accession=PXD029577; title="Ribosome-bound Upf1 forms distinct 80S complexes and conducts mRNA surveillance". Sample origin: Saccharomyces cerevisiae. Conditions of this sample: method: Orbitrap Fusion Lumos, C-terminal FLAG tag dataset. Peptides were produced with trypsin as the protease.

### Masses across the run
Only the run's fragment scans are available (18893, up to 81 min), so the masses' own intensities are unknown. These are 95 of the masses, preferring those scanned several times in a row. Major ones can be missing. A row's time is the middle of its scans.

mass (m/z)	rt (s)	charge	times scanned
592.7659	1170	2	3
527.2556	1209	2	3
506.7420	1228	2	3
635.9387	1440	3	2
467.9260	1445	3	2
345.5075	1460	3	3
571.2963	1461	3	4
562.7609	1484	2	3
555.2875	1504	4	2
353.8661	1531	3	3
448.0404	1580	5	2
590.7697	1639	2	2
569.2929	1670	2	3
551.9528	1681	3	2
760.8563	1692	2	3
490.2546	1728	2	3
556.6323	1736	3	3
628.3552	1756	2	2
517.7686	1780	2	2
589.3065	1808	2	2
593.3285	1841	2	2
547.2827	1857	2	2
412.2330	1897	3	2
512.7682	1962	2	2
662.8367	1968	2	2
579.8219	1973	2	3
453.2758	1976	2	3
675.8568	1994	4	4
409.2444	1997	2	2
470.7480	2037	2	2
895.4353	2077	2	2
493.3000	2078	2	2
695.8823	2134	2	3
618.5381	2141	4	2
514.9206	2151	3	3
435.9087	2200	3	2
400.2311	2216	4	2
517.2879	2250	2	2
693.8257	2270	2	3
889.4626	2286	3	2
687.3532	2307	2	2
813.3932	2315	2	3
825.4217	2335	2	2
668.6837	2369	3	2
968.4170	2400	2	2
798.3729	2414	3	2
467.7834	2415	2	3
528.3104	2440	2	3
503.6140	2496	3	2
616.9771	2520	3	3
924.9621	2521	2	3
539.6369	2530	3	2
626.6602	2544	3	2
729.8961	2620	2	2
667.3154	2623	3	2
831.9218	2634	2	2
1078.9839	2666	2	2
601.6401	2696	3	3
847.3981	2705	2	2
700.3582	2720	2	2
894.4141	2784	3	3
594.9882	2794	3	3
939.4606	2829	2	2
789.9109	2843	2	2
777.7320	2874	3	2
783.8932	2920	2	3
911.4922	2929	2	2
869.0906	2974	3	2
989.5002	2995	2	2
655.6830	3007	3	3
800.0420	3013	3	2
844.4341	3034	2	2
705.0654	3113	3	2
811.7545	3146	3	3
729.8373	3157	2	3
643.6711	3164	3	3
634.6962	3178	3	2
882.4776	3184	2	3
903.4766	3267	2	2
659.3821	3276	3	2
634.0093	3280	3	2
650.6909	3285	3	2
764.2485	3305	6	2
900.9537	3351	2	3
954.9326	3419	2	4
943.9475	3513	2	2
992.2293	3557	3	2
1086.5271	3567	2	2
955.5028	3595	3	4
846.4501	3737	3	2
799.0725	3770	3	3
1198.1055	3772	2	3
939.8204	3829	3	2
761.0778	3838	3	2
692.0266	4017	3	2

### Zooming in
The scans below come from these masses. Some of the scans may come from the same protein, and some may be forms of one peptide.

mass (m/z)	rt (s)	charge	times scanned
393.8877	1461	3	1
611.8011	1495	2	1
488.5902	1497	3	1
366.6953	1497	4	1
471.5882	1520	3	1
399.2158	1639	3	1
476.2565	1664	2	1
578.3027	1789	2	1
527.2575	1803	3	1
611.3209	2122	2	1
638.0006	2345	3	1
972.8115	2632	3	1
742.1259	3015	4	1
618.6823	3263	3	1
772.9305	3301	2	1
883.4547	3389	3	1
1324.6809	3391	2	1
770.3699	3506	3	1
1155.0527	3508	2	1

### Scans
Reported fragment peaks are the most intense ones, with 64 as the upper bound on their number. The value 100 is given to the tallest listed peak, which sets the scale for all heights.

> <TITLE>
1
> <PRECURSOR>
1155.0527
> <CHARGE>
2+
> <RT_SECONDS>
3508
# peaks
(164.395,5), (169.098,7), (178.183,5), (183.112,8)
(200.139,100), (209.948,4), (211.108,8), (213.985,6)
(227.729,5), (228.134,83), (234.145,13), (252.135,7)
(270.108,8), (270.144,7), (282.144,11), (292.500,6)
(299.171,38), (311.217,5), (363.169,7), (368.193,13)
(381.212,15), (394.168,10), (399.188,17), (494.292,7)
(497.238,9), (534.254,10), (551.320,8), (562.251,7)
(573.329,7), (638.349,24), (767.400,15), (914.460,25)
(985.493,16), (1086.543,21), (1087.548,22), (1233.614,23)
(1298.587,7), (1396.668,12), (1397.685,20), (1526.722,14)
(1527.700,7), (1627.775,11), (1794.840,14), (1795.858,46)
Hits:
* NIASEPATEYFTAFESGIFSK - confident
Source protein: Dolichyl-diphosphooligosaccharide--protein glycosyltransferase subunit 1 (OST1, P41543)
Peak identities:
mz,ion
234.15,y2
381.21,y3
494.29,y4
551.32,y5
638.35,y6
767.40,y7
914.46,y8
985.49,y9
1086.54,y10
1233.61,y11
1396.67,y12
1794.84,y16
228.13,b2
299.17,b3
211.11,b2-NH3
282.14,b3-NH3
368.19,b4-H2O
497.24,b5-H2O
200.14,a2
169.10,internal PA
252.14,internal PAT-H2O
270.14,internal PAT
399.19,internal EPAT
562.25,internal PATEY
1087.55,y10 isotope

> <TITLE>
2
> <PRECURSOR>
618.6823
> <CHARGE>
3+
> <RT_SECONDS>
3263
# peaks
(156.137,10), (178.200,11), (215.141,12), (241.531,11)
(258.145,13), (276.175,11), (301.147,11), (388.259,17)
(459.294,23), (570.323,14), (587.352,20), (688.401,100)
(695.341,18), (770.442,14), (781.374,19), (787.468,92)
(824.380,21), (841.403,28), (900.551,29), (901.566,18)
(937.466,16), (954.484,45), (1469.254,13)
Hits:
* LGNLDQAELLVTQALQK - probable
Source protein: Pre-mRNA-splicing factor 6 (PRP6, P19735)
Peak identities:
mz,ion
388.26,y3
459.29,y4
587.35,y5
688.40,y6
787.47,y7
900.55,y8
841.40,b8
954.48,b9
258.15,y2-NH3
570.32,y5-NH3
770.44,y7-NH3
695.34,b7-NH3
824.38,b8-NH3
937.47,b9-NH3

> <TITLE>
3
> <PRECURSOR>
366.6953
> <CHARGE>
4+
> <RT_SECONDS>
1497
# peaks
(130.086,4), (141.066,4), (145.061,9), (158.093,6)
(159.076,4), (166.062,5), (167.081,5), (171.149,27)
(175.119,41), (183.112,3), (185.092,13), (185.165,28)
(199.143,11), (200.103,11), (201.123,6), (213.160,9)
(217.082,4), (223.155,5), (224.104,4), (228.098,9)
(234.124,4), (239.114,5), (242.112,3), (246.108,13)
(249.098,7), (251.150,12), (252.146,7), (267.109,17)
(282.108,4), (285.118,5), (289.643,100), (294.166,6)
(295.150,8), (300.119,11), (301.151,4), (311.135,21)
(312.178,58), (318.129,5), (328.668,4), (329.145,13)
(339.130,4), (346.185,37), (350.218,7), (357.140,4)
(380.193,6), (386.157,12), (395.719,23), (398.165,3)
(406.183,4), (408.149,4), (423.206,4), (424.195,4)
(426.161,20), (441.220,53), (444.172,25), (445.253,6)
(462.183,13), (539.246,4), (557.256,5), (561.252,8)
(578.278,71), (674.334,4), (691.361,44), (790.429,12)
Hits:
* SGTTDLVVLHEHR - confident
Source protein: U3 small nucleolar ribonucleoprotein protein IMP4 (IMP4, P53941)
Peak identities:
mz,ion
175.12,y1
312.18,y2
441.22,y3
578.28,y4
289.64,y4++
691.36,y5
346.19,y5++
790.43,y6
395.72,y6++
445.25,y7++
145.06,b2
246.11,b3
462.18,b5
674.33,b7
158.09,y1-NH3
294.17,y2-H2O
295.15,y2-NH3
423.21,y3-H2O
424.20,y3-NH3
561.25,y4-NH3
228.10,b3-H2O
329.15,b4-H2O
444.17,b5-H2O
557.26,b6-H2O
141.07,internal GT-H2O
159.08,internal GT
171.15,internal VV-CO
185.17,internal LV-CO
199.14,internal VV
213.16,internal LV
217.08,internal TD
223.16,internal LH-CO
239.11,internal HE-CO
249.10,internal HE-H2O
251.15,internal LH
267.11,internal HE
300.12,internal TTD-H2O
318.13,internal TTD
350.22,internal VLH
380.19,internal LHE

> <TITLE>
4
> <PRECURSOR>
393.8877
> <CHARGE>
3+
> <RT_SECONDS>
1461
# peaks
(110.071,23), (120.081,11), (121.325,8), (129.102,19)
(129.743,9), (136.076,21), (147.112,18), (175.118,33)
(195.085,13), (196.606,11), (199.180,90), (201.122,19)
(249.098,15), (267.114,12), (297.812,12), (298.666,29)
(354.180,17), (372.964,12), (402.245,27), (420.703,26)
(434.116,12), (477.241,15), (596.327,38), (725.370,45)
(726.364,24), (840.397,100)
Hits:
* IIIDEGHNIR - confident
Source protein: DNA repair protein RAD5 (RAD5, P32849)
Peak identities:
mz,ion
175.12,y1
402.25,y3
596.33,y5
298.67,y5++
725.37,y6
840.40,y7
420.70,y7++
477.24,y8++
354.18,y6-H2O++
199.18,a2
110.07,immonium H

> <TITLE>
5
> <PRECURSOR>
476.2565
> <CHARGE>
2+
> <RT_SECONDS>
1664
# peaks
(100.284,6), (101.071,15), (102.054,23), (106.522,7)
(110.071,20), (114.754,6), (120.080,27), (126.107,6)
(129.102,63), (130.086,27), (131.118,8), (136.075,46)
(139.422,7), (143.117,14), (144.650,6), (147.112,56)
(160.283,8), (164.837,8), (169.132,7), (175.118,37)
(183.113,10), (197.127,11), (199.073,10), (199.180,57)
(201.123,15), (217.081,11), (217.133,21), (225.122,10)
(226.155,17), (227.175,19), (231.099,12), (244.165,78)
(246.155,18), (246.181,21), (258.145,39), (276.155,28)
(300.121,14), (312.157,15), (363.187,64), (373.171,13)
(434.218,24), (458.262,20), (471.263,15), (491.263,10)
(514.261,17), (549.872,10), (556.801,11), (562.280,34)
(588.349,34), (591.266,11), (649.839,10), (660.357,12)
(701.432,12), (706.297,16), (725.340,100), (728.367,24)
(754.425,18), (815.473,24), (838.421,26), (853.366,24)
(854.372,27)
Hits:
* LLYQVC[Carbamidomethyl]R - confident
Source protein: Serine/threonine-protein kinase RIO1 (RIO1, Q12196)
Peak identities:
mz,ion
175.12,y1
434.22,y3
562.28,y4
725.34,y5
838.42,y6
227.18,b2
199.18,a2
101.07,immonium Q
136.08,immonium Y

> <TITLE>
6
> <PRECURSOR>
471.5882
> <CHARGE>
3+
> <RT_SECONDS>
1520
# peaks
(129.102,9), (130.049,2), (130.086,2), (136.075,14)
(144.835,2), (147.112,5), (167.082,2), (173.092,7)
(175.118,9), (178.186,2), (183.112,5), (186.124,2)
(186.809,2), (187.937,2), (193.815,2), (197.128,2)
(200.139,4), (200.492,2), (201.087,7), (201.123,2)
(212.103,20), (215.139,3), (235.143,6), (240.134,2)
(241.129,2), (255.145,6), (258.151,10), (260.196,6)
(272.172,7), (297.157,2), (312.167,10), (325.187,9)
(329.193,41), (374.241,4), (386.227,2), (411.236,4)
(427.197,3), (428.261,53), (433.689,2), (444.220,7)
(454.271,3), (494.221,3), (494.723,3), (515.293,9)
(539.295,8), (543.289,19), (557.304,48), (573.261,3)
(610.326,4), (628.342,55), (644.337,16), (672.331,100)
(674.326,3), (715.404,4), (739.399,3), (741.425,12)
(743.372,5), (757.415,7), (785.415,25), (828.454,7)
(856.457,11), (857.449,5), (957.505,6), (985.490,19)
Hits:
* TREGVEIAEVGPR - confident
Source protein: U3 small nucleolar ribonucleoprotein protein IMP4 (IMP4, P53941)
Peak identities:
mz,ion
175.12,y1
272.17,y2
329.19,y3
428.26,y4
557.30,y5
628.34,y6
741.43,y7
444.22,b4
543.29,b5
672.33,b6
785.42,b7
856.46,b8
985.49,b9
255.15,y2-NH3
312.17,y3-NH3
411.24,y4-NH3
539.30,y5-H2O
610.33,y6-H2O
241.13,b2-NH3
427.20,b4-NH3
515.29,a5
644.34,a6
757.42,a7
828.45,a8
957.51,a9
173.09,internal AE-CO
201.09,internal AE

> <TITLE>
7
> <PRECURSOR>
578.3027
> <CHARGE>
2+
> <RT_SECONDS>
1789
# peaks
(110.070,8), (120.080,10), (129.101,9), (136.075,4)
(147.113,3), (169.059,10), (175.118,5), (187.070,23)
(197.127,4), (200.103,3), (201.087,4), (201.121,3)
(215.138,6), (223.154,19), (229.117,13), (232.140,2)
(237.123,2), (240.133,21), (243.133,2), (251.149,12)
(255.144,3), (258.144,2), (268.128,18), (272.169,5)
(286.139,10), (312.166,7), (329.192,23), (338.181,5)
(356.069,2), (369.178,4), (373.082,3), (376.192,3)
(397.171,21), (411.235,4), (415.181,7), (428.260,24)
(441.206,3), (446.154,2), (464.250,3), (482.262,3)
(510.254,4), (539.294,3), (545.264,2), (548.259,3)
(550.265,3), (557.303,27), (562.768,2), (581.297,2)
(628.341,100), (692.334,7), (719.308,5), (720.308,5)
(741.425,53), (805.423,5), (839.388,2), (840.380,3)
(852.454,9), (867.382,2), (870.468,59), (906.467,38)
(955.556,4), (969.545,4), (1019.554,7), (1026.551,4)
Compared with scan 6, the neutral mass is about 257.15 Da lighter. Shared peaks include that scan's y1, y2, y3, y4, y5, y6 and y7. Moved by the same mass: scan 6's b4 to 187.07 (b2 here), b5 to 286.14 (b3 here), b6 to 415.18 (b4 here).
Hits:
* EGVEIAEVGPR - confident
Source protein: U3 small nucleolar ribonucleoprotein protein IMP4 (IMP4, P53941)
Peak identities:
mz,ion
175.12,y1
272.17,y2
329.19,y3
428.26,y4
557.30,y5
628.34,y6
741.43,y7
870.47,y8
969.55,y9
1026.55,y10
187.07,b2
286.14,b3
415.18,b4
255.14,y2-NH3
312.17,y3-NH3
411.24,y4-NH3
539.29,y5-H2O
852.45,y8-H2O
169.06,b2-H2O
268.13,b3-H2O
397.17,b4-H2O
510.25,b5-H2O
581.30,b6-H2O
258.14,a3
201.09,internal AE
201.12,internal VE-CO
215.14,internal EI-CO
229.12,internal VE
243.13,internal EI

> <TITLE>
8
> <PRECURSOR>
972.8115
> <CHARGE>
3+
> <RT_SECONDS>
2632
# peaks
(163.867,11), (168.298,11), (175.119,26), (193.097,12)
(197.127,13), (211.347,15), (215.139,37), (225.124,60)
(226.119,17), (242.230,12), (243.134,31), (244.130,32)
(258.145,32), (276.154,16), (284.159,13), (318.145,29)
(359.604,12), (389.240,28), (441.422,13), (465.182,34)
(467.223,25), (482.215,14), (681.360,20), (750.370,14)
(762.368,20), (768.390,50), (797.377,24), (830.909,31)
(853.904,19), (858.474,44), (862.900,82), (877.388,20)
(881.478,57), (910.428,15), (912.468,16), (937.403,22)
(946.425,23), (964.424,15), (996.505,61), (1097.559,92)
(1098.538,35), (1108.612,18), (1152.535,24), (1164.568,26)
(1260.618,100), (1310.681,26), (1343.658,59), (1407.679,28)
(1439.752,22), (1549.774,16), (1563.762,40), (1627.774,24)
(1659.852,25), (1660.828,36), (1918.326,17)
Hits:
* [Acetyl]-SLEDKFDSLSVSQGASDHINNQLLEK - probable
Source protein: Serine/threonine-protein kinase RIO1 (RIO1, Q12196)
Peak identities:
mz,ion
276.15,y2
389.24,y3
858.47,y7
1108.61,y9
1310.68,y11
243.13,b2
762.37,b6
877.39,b7
964.42,b8
258.15,y2-H2O
1549.77,y14-NH3
225.12,b2-H2O
946.43,b8-H2O
215.14,a2

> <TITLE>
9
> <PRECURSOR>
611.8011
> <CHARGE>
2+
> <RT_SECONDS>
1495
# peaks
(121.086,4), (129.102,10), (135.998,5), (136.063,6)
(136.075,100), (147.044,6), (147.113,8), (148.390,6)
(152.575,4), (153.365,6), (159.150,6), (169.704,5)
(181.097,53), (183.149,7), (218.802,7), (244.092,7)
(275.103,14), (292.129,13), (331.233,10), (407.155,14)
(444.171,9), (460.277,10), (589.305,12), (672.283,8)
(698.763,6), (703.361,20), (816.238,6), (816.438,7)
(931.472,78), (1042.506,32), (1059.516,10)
Hits:
* YQDLNEEAIK - confident
Source protein: Pre-mRNA-splicing factor 6 (PRP6, P19735)
Peak identities:
mz,ion
147.11,y1
331.23,y3
460.28,y4
703.36,y6
816.44,y7
931.47,y8
292.13,b2
407.16,b3
129.10,y1-H2O
1042.51,y9-NH3
275.10,b2-NH3
244.09,internal QD
444.17,internal NEEA
136.08,immonium Y

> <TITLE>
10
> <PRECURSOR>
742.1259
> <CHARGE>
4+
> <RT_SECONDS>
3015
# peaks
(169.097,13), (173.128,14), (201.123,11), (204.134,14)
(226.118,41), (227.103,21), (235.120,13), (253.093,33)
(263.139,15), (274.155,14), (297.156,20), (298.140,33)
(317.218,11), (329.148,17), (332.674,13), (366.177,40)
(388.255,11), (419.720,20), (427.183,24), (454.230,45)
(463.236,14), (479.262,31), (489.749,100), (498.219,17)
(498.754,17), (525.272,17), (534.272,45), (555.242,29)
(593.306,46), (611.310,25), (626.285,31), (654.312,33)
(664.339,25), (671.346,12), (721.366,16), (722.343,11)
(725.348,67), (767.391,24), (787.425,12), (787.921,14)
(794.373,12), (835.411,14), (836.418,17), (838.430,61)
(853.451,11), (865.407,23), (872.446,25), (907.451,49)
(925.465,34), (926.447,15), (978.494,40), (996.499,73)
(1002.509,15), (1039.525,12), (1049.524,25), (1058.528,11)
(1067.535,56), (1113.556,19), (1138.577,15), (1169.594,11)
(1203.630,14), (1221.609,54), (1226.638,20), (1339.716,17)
Hits:
* HDIINAGNQSEVNPHLIFDNFTTALGK - confident
Source protein: U3 small nucleolar ribonucleoprotein protein IMP4 (IMP4, P53941)
Peak identities:
mz,ion
204.13,y2
317.22,y3
388.26,y4
1113.56,y10
1226.64,y11
1339.72,y12
787.43,y14++
253.09,b2
366.18,b3
479.26,b4
593.31,b5
297.16,b5++
664.34,b6
332.67,b6++
721.37,b7
835.41,b8
787.92,y14++ isotope

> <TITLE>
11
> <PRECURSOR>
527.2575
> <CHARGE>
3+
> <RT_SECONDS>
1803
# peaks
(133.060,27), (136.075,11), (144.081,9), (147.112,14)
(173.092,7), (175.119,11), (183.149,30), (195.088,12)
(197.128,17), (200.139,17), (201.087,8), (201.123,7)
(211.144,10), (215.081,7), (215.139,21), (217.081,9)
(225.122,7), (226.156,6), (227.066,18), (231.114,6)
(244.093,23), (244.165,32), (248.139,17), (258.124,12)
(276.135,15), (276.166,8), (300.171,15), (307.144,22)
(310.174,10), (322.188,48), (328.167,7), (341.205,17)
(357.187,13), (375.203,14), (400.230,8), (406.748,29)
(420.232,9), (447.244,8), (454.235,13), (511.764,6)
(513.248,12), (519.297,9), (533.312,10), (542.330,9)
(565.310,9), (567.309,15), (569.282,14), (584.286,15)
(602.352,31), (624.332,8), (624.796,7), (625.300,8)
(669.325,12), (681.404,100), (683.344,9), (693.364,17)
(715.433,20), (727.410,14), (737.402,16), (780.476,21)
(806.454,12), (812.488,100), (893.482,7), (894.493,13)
Hits:
* ELAEDESLQKDFR - confident
Source protein: U3 small nucleolar ribonucleoprotein protein IMP4 (IMP4, P53941)
Peak identities:
mz,ion
175.12,y1
322.19,y2
565.31,y4
693.36,y5
806.45,y6
893.48,y7
447.24,y7++
511.76,y8++
569.28,y9++
669.33,y11++
624.80,y10-H2O++
225.12,b2-H2O
215.14,a2
625.30,y10-H2O++ isotope

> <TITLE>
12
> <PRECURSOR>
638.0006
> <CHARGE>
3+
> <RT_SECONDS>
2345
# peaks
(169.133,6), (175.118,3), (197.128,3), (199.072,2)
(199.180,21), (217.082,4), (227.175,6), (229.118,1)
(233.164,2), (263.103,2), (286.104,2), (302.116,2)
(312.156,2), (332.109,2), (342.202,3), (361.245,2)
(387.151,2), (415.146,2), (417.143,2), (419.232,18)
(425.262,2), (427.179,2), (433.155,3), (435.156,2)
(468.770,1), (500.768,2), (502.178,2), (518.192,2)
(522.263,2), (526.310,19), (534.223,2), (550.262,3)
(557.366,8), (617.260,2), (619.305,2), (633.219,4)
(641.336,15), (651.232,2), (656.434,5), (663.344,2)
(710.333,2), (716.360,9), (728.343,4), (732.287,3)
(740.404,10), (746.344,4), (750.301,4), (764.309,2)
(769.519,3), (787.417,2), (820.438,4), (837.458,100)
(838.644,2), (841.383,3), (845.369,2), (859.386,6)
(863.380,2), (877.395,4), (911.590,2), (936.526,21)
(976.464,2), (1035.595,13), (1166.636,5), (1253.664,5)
Hits:
* LLDTDTSMVVPVDTHIR - confident
Source protein: Cytochrome c oxidase subunit 2 (COX2, P00410)
Peak identities:
mz,ion
175.12,y1
425.26,y3
526.31,y4
641.34,y5
740.40,y6
837.46,y7
419.23,y7++
936.53,y8
468.77,y8++
1035.60,y9
1166.64,y10
1253.66,y11
227.18,b2
342.20,b3
877.40,b8
976.46,b9
820.44,y7-NH3
728.34,b7-H2O
859.39,b8-H2O
199.18,a2
169.13,internal VP-CO
197.13,internal VP
199.07,internal DT-H2O
217.08,internal DT
229.12,internal LD
312.16,internal PVD
332.11,internal DTD
433.16,internal DTDT
435.16,internal DTSM
550.26,internal PVDTH
663.34,internal PVDTHI

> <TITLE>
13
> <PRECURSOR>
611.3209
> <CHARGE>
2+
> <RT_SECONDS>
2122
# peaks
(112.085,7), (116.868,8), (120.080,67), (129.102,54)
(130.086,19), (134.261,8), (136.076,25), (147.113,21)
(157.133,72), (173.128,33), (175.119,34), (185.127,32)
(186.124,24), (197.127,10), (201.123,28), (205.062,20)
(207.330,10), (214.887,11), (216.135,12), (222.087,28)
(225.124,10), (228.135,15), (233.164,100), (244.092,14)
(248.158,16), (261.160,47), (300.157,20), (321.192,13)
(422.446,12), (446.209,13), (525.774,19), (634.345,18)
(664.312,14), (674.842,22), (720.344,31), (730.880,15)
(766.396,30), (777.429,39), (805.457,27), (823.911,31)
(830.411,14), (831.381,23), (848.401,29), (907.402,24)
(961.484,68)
Hits:
* FIIQDSIEEK - probable
Source protein: DNA repair protein RAD5 (RAD5, P32849)
Peak identities:
mz,ion
147.11,y1
720.34,y6
848.40,y7
961.48,y8
261.16,b2
129.10,y1-H2O
130.09,y1-NH3
831.38,y7-NH3
233.16,a2
120.08,immonium F

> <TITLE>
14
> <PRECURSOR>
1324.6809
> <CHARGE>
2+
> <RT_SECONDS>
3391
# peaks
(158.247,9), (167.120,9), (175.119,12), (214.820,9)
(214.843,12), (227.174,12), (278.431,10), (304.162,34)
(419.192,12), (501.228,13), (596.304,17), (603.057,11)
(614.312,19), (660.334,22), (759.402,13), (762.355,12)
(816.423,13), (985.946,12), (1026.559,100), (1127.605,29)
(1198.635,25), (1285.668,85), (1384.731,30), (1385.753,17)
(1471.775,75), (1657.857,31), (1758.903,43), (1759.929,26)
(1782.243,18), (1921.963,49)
Hits:
* LLSGDQIYTWSVSATPIGVLQDER - confident
Source protein: Large ribosomal subunit protein mL46 (MRPL17, P36528)
Peak identities:
mz,ion
175.12,y1
304.16,y2
419.19,y3
660.33,y5
759.40,y6
816.42,y7
1026.56,y9
1127.61,y10
1198.64,y11
1285.67,y12
1384.73,y13
1471.78,y14
1657.86,y15
1758.90,y16
1921.96,y17
227.17,b2
614.31,b6
596.30,b6-H2O

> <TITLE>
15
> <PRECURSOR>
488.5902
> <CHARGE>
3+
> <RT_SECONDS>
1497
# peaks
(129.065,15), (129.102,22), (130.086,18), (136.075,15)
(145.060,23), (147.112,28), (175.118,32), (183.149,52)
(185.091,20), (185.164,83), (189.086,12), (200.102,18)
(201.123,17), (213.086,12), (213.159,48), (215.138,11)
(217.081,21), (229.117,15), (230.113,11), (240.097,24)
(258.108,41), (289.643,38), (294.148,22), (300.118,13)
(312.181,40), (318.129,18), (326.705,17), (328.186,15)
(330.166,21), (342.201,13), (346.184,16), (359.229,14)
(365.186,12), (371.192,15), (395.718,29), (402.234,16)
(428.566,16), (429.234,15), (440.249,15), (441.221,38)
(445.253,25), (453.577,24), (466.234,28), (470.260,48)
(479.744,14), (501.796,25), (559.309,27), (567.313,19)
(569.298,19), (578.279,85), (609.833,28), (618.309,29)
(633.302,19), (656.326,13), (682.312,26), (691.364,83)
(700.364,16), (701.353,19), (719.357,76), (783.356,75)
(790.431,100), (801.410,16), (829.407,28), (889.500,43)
The same neutral mass as scan 3, in a different charge state and at about the same time. Shared peaks include scan 3's y3, y4, y4++, y5, y5++, y6, y6++ and y7++.
Hits:
* SGTTDLVVLHEHR - confident
Source protein: U3 small nucleolar ribonucleoprotein protein IMP4 (IMP4, P53941)
Peak identities:
mz,ion
175.12,y1
312.18,y2
441.22,y3
578.28,y4
289.64,y4++
691.36,y5
346.18,y5++
790.43,y6
395.72,y6++
889.50,y7
445.25,y7++
501.80,y8++
559.31,y9++
609.83,y10++
145.06,b2
656.33,b7-H2O
300.12,internal TTD-H2O
318.13,internal TTD
328.19,internal DLV
330.17,internal TDL
429.23,internal TDLV

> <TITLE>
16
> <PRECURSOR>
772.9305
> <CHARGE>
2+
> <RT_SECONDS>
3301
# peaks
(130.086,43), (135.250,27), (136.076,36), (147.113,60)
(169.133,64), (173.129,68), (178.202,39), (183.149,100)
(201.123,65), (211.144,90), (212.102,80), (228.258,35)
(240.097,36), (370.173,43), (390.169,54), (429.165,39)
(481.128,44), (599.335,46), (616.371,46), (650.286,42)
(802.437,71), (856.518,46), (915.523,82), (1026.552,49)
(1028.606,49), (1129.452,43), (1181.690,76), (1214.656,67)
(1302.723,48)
Hits:
* FPSNALLWVEQIK - probable
Source protein: Pre-mRNA-splicing factor 6 (PRP6, P19735)
Peak identities:
mz,ion
147.11,y1
616.37,y5
802.44,y6
915.52,y7
1028.61,y8
130.09,y1-NH3
599.34,y5-NH3
429.17,b4-NH3

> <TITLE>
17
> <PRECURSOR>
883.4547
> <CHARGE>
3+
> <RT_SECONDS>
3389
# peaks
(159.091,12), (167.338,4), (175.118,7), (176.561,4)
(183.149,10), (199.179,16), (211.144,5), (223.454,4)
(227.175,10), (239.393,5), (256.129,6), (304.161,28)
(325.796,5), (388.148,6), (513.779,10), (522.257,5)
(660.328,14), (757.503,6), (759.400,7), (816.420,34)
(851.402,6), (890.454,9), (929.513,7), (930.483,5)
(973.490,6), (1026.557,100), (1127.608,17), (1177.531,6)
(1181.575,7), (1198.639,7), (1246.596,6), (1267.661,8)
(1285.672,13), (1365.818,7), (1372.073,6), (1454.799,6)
The same neutral mass as scan 14, in a different charge state and at about the same time. Shared peaks include that scan's y2, y5, y6, y7, y9, y10, y11 and y12.
Hits:
* LLSGDQIYTWSVSATPIGVLQDER - confident
Source protein: Large ribosomal subunit protein mL46 (MRPL17, P36528)
Peak identities:
mz,ion
175.12,y1
304.16,y2
660.33,y5
759.40,y6
816.42,y7
929.51,y8
1026.56,y9
513.78,y9++
1127.61,y10
1198.64,y11
1285.67,y12
227.18,b2
890.45,b8
1267.66,y12-H2O
973.49,b9-H2O
1246.60,b11-H2O
199.18,a2
183.15,internal PI-CO
211.14,internal PI
388.15,internal SGDQ
159.09,immonium W

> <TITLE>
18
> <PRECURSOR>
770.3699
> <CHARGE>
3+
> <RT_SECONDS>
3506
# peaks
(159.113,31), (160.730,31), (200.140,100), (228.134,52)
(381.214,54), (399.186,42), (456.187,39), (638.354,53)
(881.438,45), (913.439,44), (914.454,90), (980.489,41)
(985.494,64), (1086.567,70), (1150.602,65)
The same neutral mass as scan 1, in a different charge state and at about the same time. The peaks in common include scan 1's b2, y3, y6, y8, y9 and y10.
Hits:
* NIASEPATEYFTAFESGIFSK - probable
Source protein: Dolichyl-diphosphooligosaccharide--protein glycosyltransferase subunit 1 (OST1, P41543)
Peak identities:
mz,ion
381.21,y3
638.35,y6
914.45,y8
985.49,y9
1086.57,y10
228.13,b2
913.44,b9
200.14,a2
399.19,internal EPAT

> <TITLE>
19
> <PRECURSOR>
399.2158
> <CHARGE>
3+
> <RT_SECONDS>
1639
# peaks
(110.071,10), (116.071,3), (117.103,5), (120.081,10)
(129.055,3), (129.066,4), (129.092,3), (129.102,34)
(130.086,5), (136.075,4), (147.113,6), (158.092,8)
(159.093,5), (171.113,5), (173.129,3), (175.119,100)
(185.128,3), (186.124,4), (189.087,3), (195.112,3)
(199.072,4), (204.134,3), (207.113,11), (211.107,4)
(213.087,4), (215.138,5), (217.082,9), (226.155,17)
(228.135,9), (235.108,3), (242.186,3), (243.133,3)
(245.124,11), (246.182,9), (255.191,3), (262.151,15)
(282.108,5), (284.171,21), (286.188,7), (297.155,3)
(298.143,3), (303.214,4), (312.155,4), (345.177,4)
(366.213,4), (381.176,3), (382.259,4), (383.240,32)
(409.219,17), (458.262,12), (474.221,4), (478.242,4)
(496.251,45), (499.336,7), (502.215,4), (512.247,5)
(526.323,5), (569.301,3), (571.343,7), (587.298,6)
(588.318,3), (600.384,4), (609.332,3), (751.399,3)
Hits:
* IKTDELSFSR - confident
Source protein: Serine/threonine-protein kinase RIO1 (RIO1, Q12196)
Peak identities:
mz,ion
175.12,y1
262.15,y2
409.22,y3
496.25,y4
609.33,y5
242.19,b2
458.26,b4
587.30,b5
158.09,y1-NH3
245.12,y2-NH3
478.24,y4-H2O
189.09,internal TD-CO
199.07,internal TD-H2O
207.11,internal SF-CO
215.14,internal EL-CO
217.08,internal TD
235.11,internal SF
243.13,internal EL
345.18,internal KTD
474.22,internal KTDE
120.08,immonium F

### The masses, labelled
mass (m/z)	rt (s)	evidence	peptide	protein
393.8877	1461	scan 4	IIIDEGHNIR	RAD5
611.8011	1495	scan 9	YQDLNEEAIK	PRP6
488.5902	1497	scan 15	SGTTDLVVLHEHR	IMP4
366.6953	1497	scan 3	SGTTDLVVLHEHR	IMP4
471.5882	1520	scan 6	TREGVEIAEVGPR	IMP4
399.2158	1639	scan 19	IKTDELSFSR	RIO1
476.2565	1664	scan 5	LLYQVC[Carbamidomethyl]R	RIO1
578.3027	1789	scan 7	EGVEIAEVGPR	IMP4
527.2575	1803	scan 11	ELAEDESLQKDFR	IMP4
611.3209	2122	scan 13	FIIQDSIEEK	RAD5
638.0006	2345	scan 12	LLDTDTSMVVPVDTHIR	COX2
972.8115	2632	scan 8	[Acetyl]-SLEDKFDSLSVSQGASDHINNQLLEK	RIO1
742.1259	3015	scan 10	HDIINAGNQSEVNPHLIFDNFTTALGK	IMP4
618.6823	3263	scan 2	LGNLDQAELLVTQALQK	PRP6
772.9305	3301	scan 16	FPSNALLWVEQIK	PRP6
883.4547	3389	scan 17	LLSGDQIYTWSVSATPIGVLQDER	MRPL17
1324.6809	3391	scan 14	LLSGDQIYTWSVSATPIGVLQDER	MRPL17
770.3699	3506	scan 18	NIASEPATEYFTAFESGIFSK	OST1
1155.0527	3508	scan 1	NIASEPATEYFTAFESGIFSK	OST1

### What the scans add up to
- Scans 2, 9 and 16: 3 peptides of Pre-mRNA-splicing factor 6 (PRP6, P19735). These scans cover residues 645-654 and 750-779 of its 899 residues.
- Scans 3, 6, 7, 10, 11 and 15: 5 peptides of U3 small nucleolar ribonucleoprotein protein IMP4 (IMP4, P53941). These scans cover residues 45-57, 134-146, 174-200 and 241-253 of its 290 residues.
- Scans 4 and 13: 2 peptides of DNA repair protein RAD5 (RAD5, P32849). These scans cover residues 678-687 and 1125-1134 of its 1169 residues.
- Scans 5, 8 and 19: 3 peptides of Serine/threonine-protein kinase RIO1 (RIO1, Q12196). These scans cover residues 2-27, 32-41 and 233-239 of its 484 residues.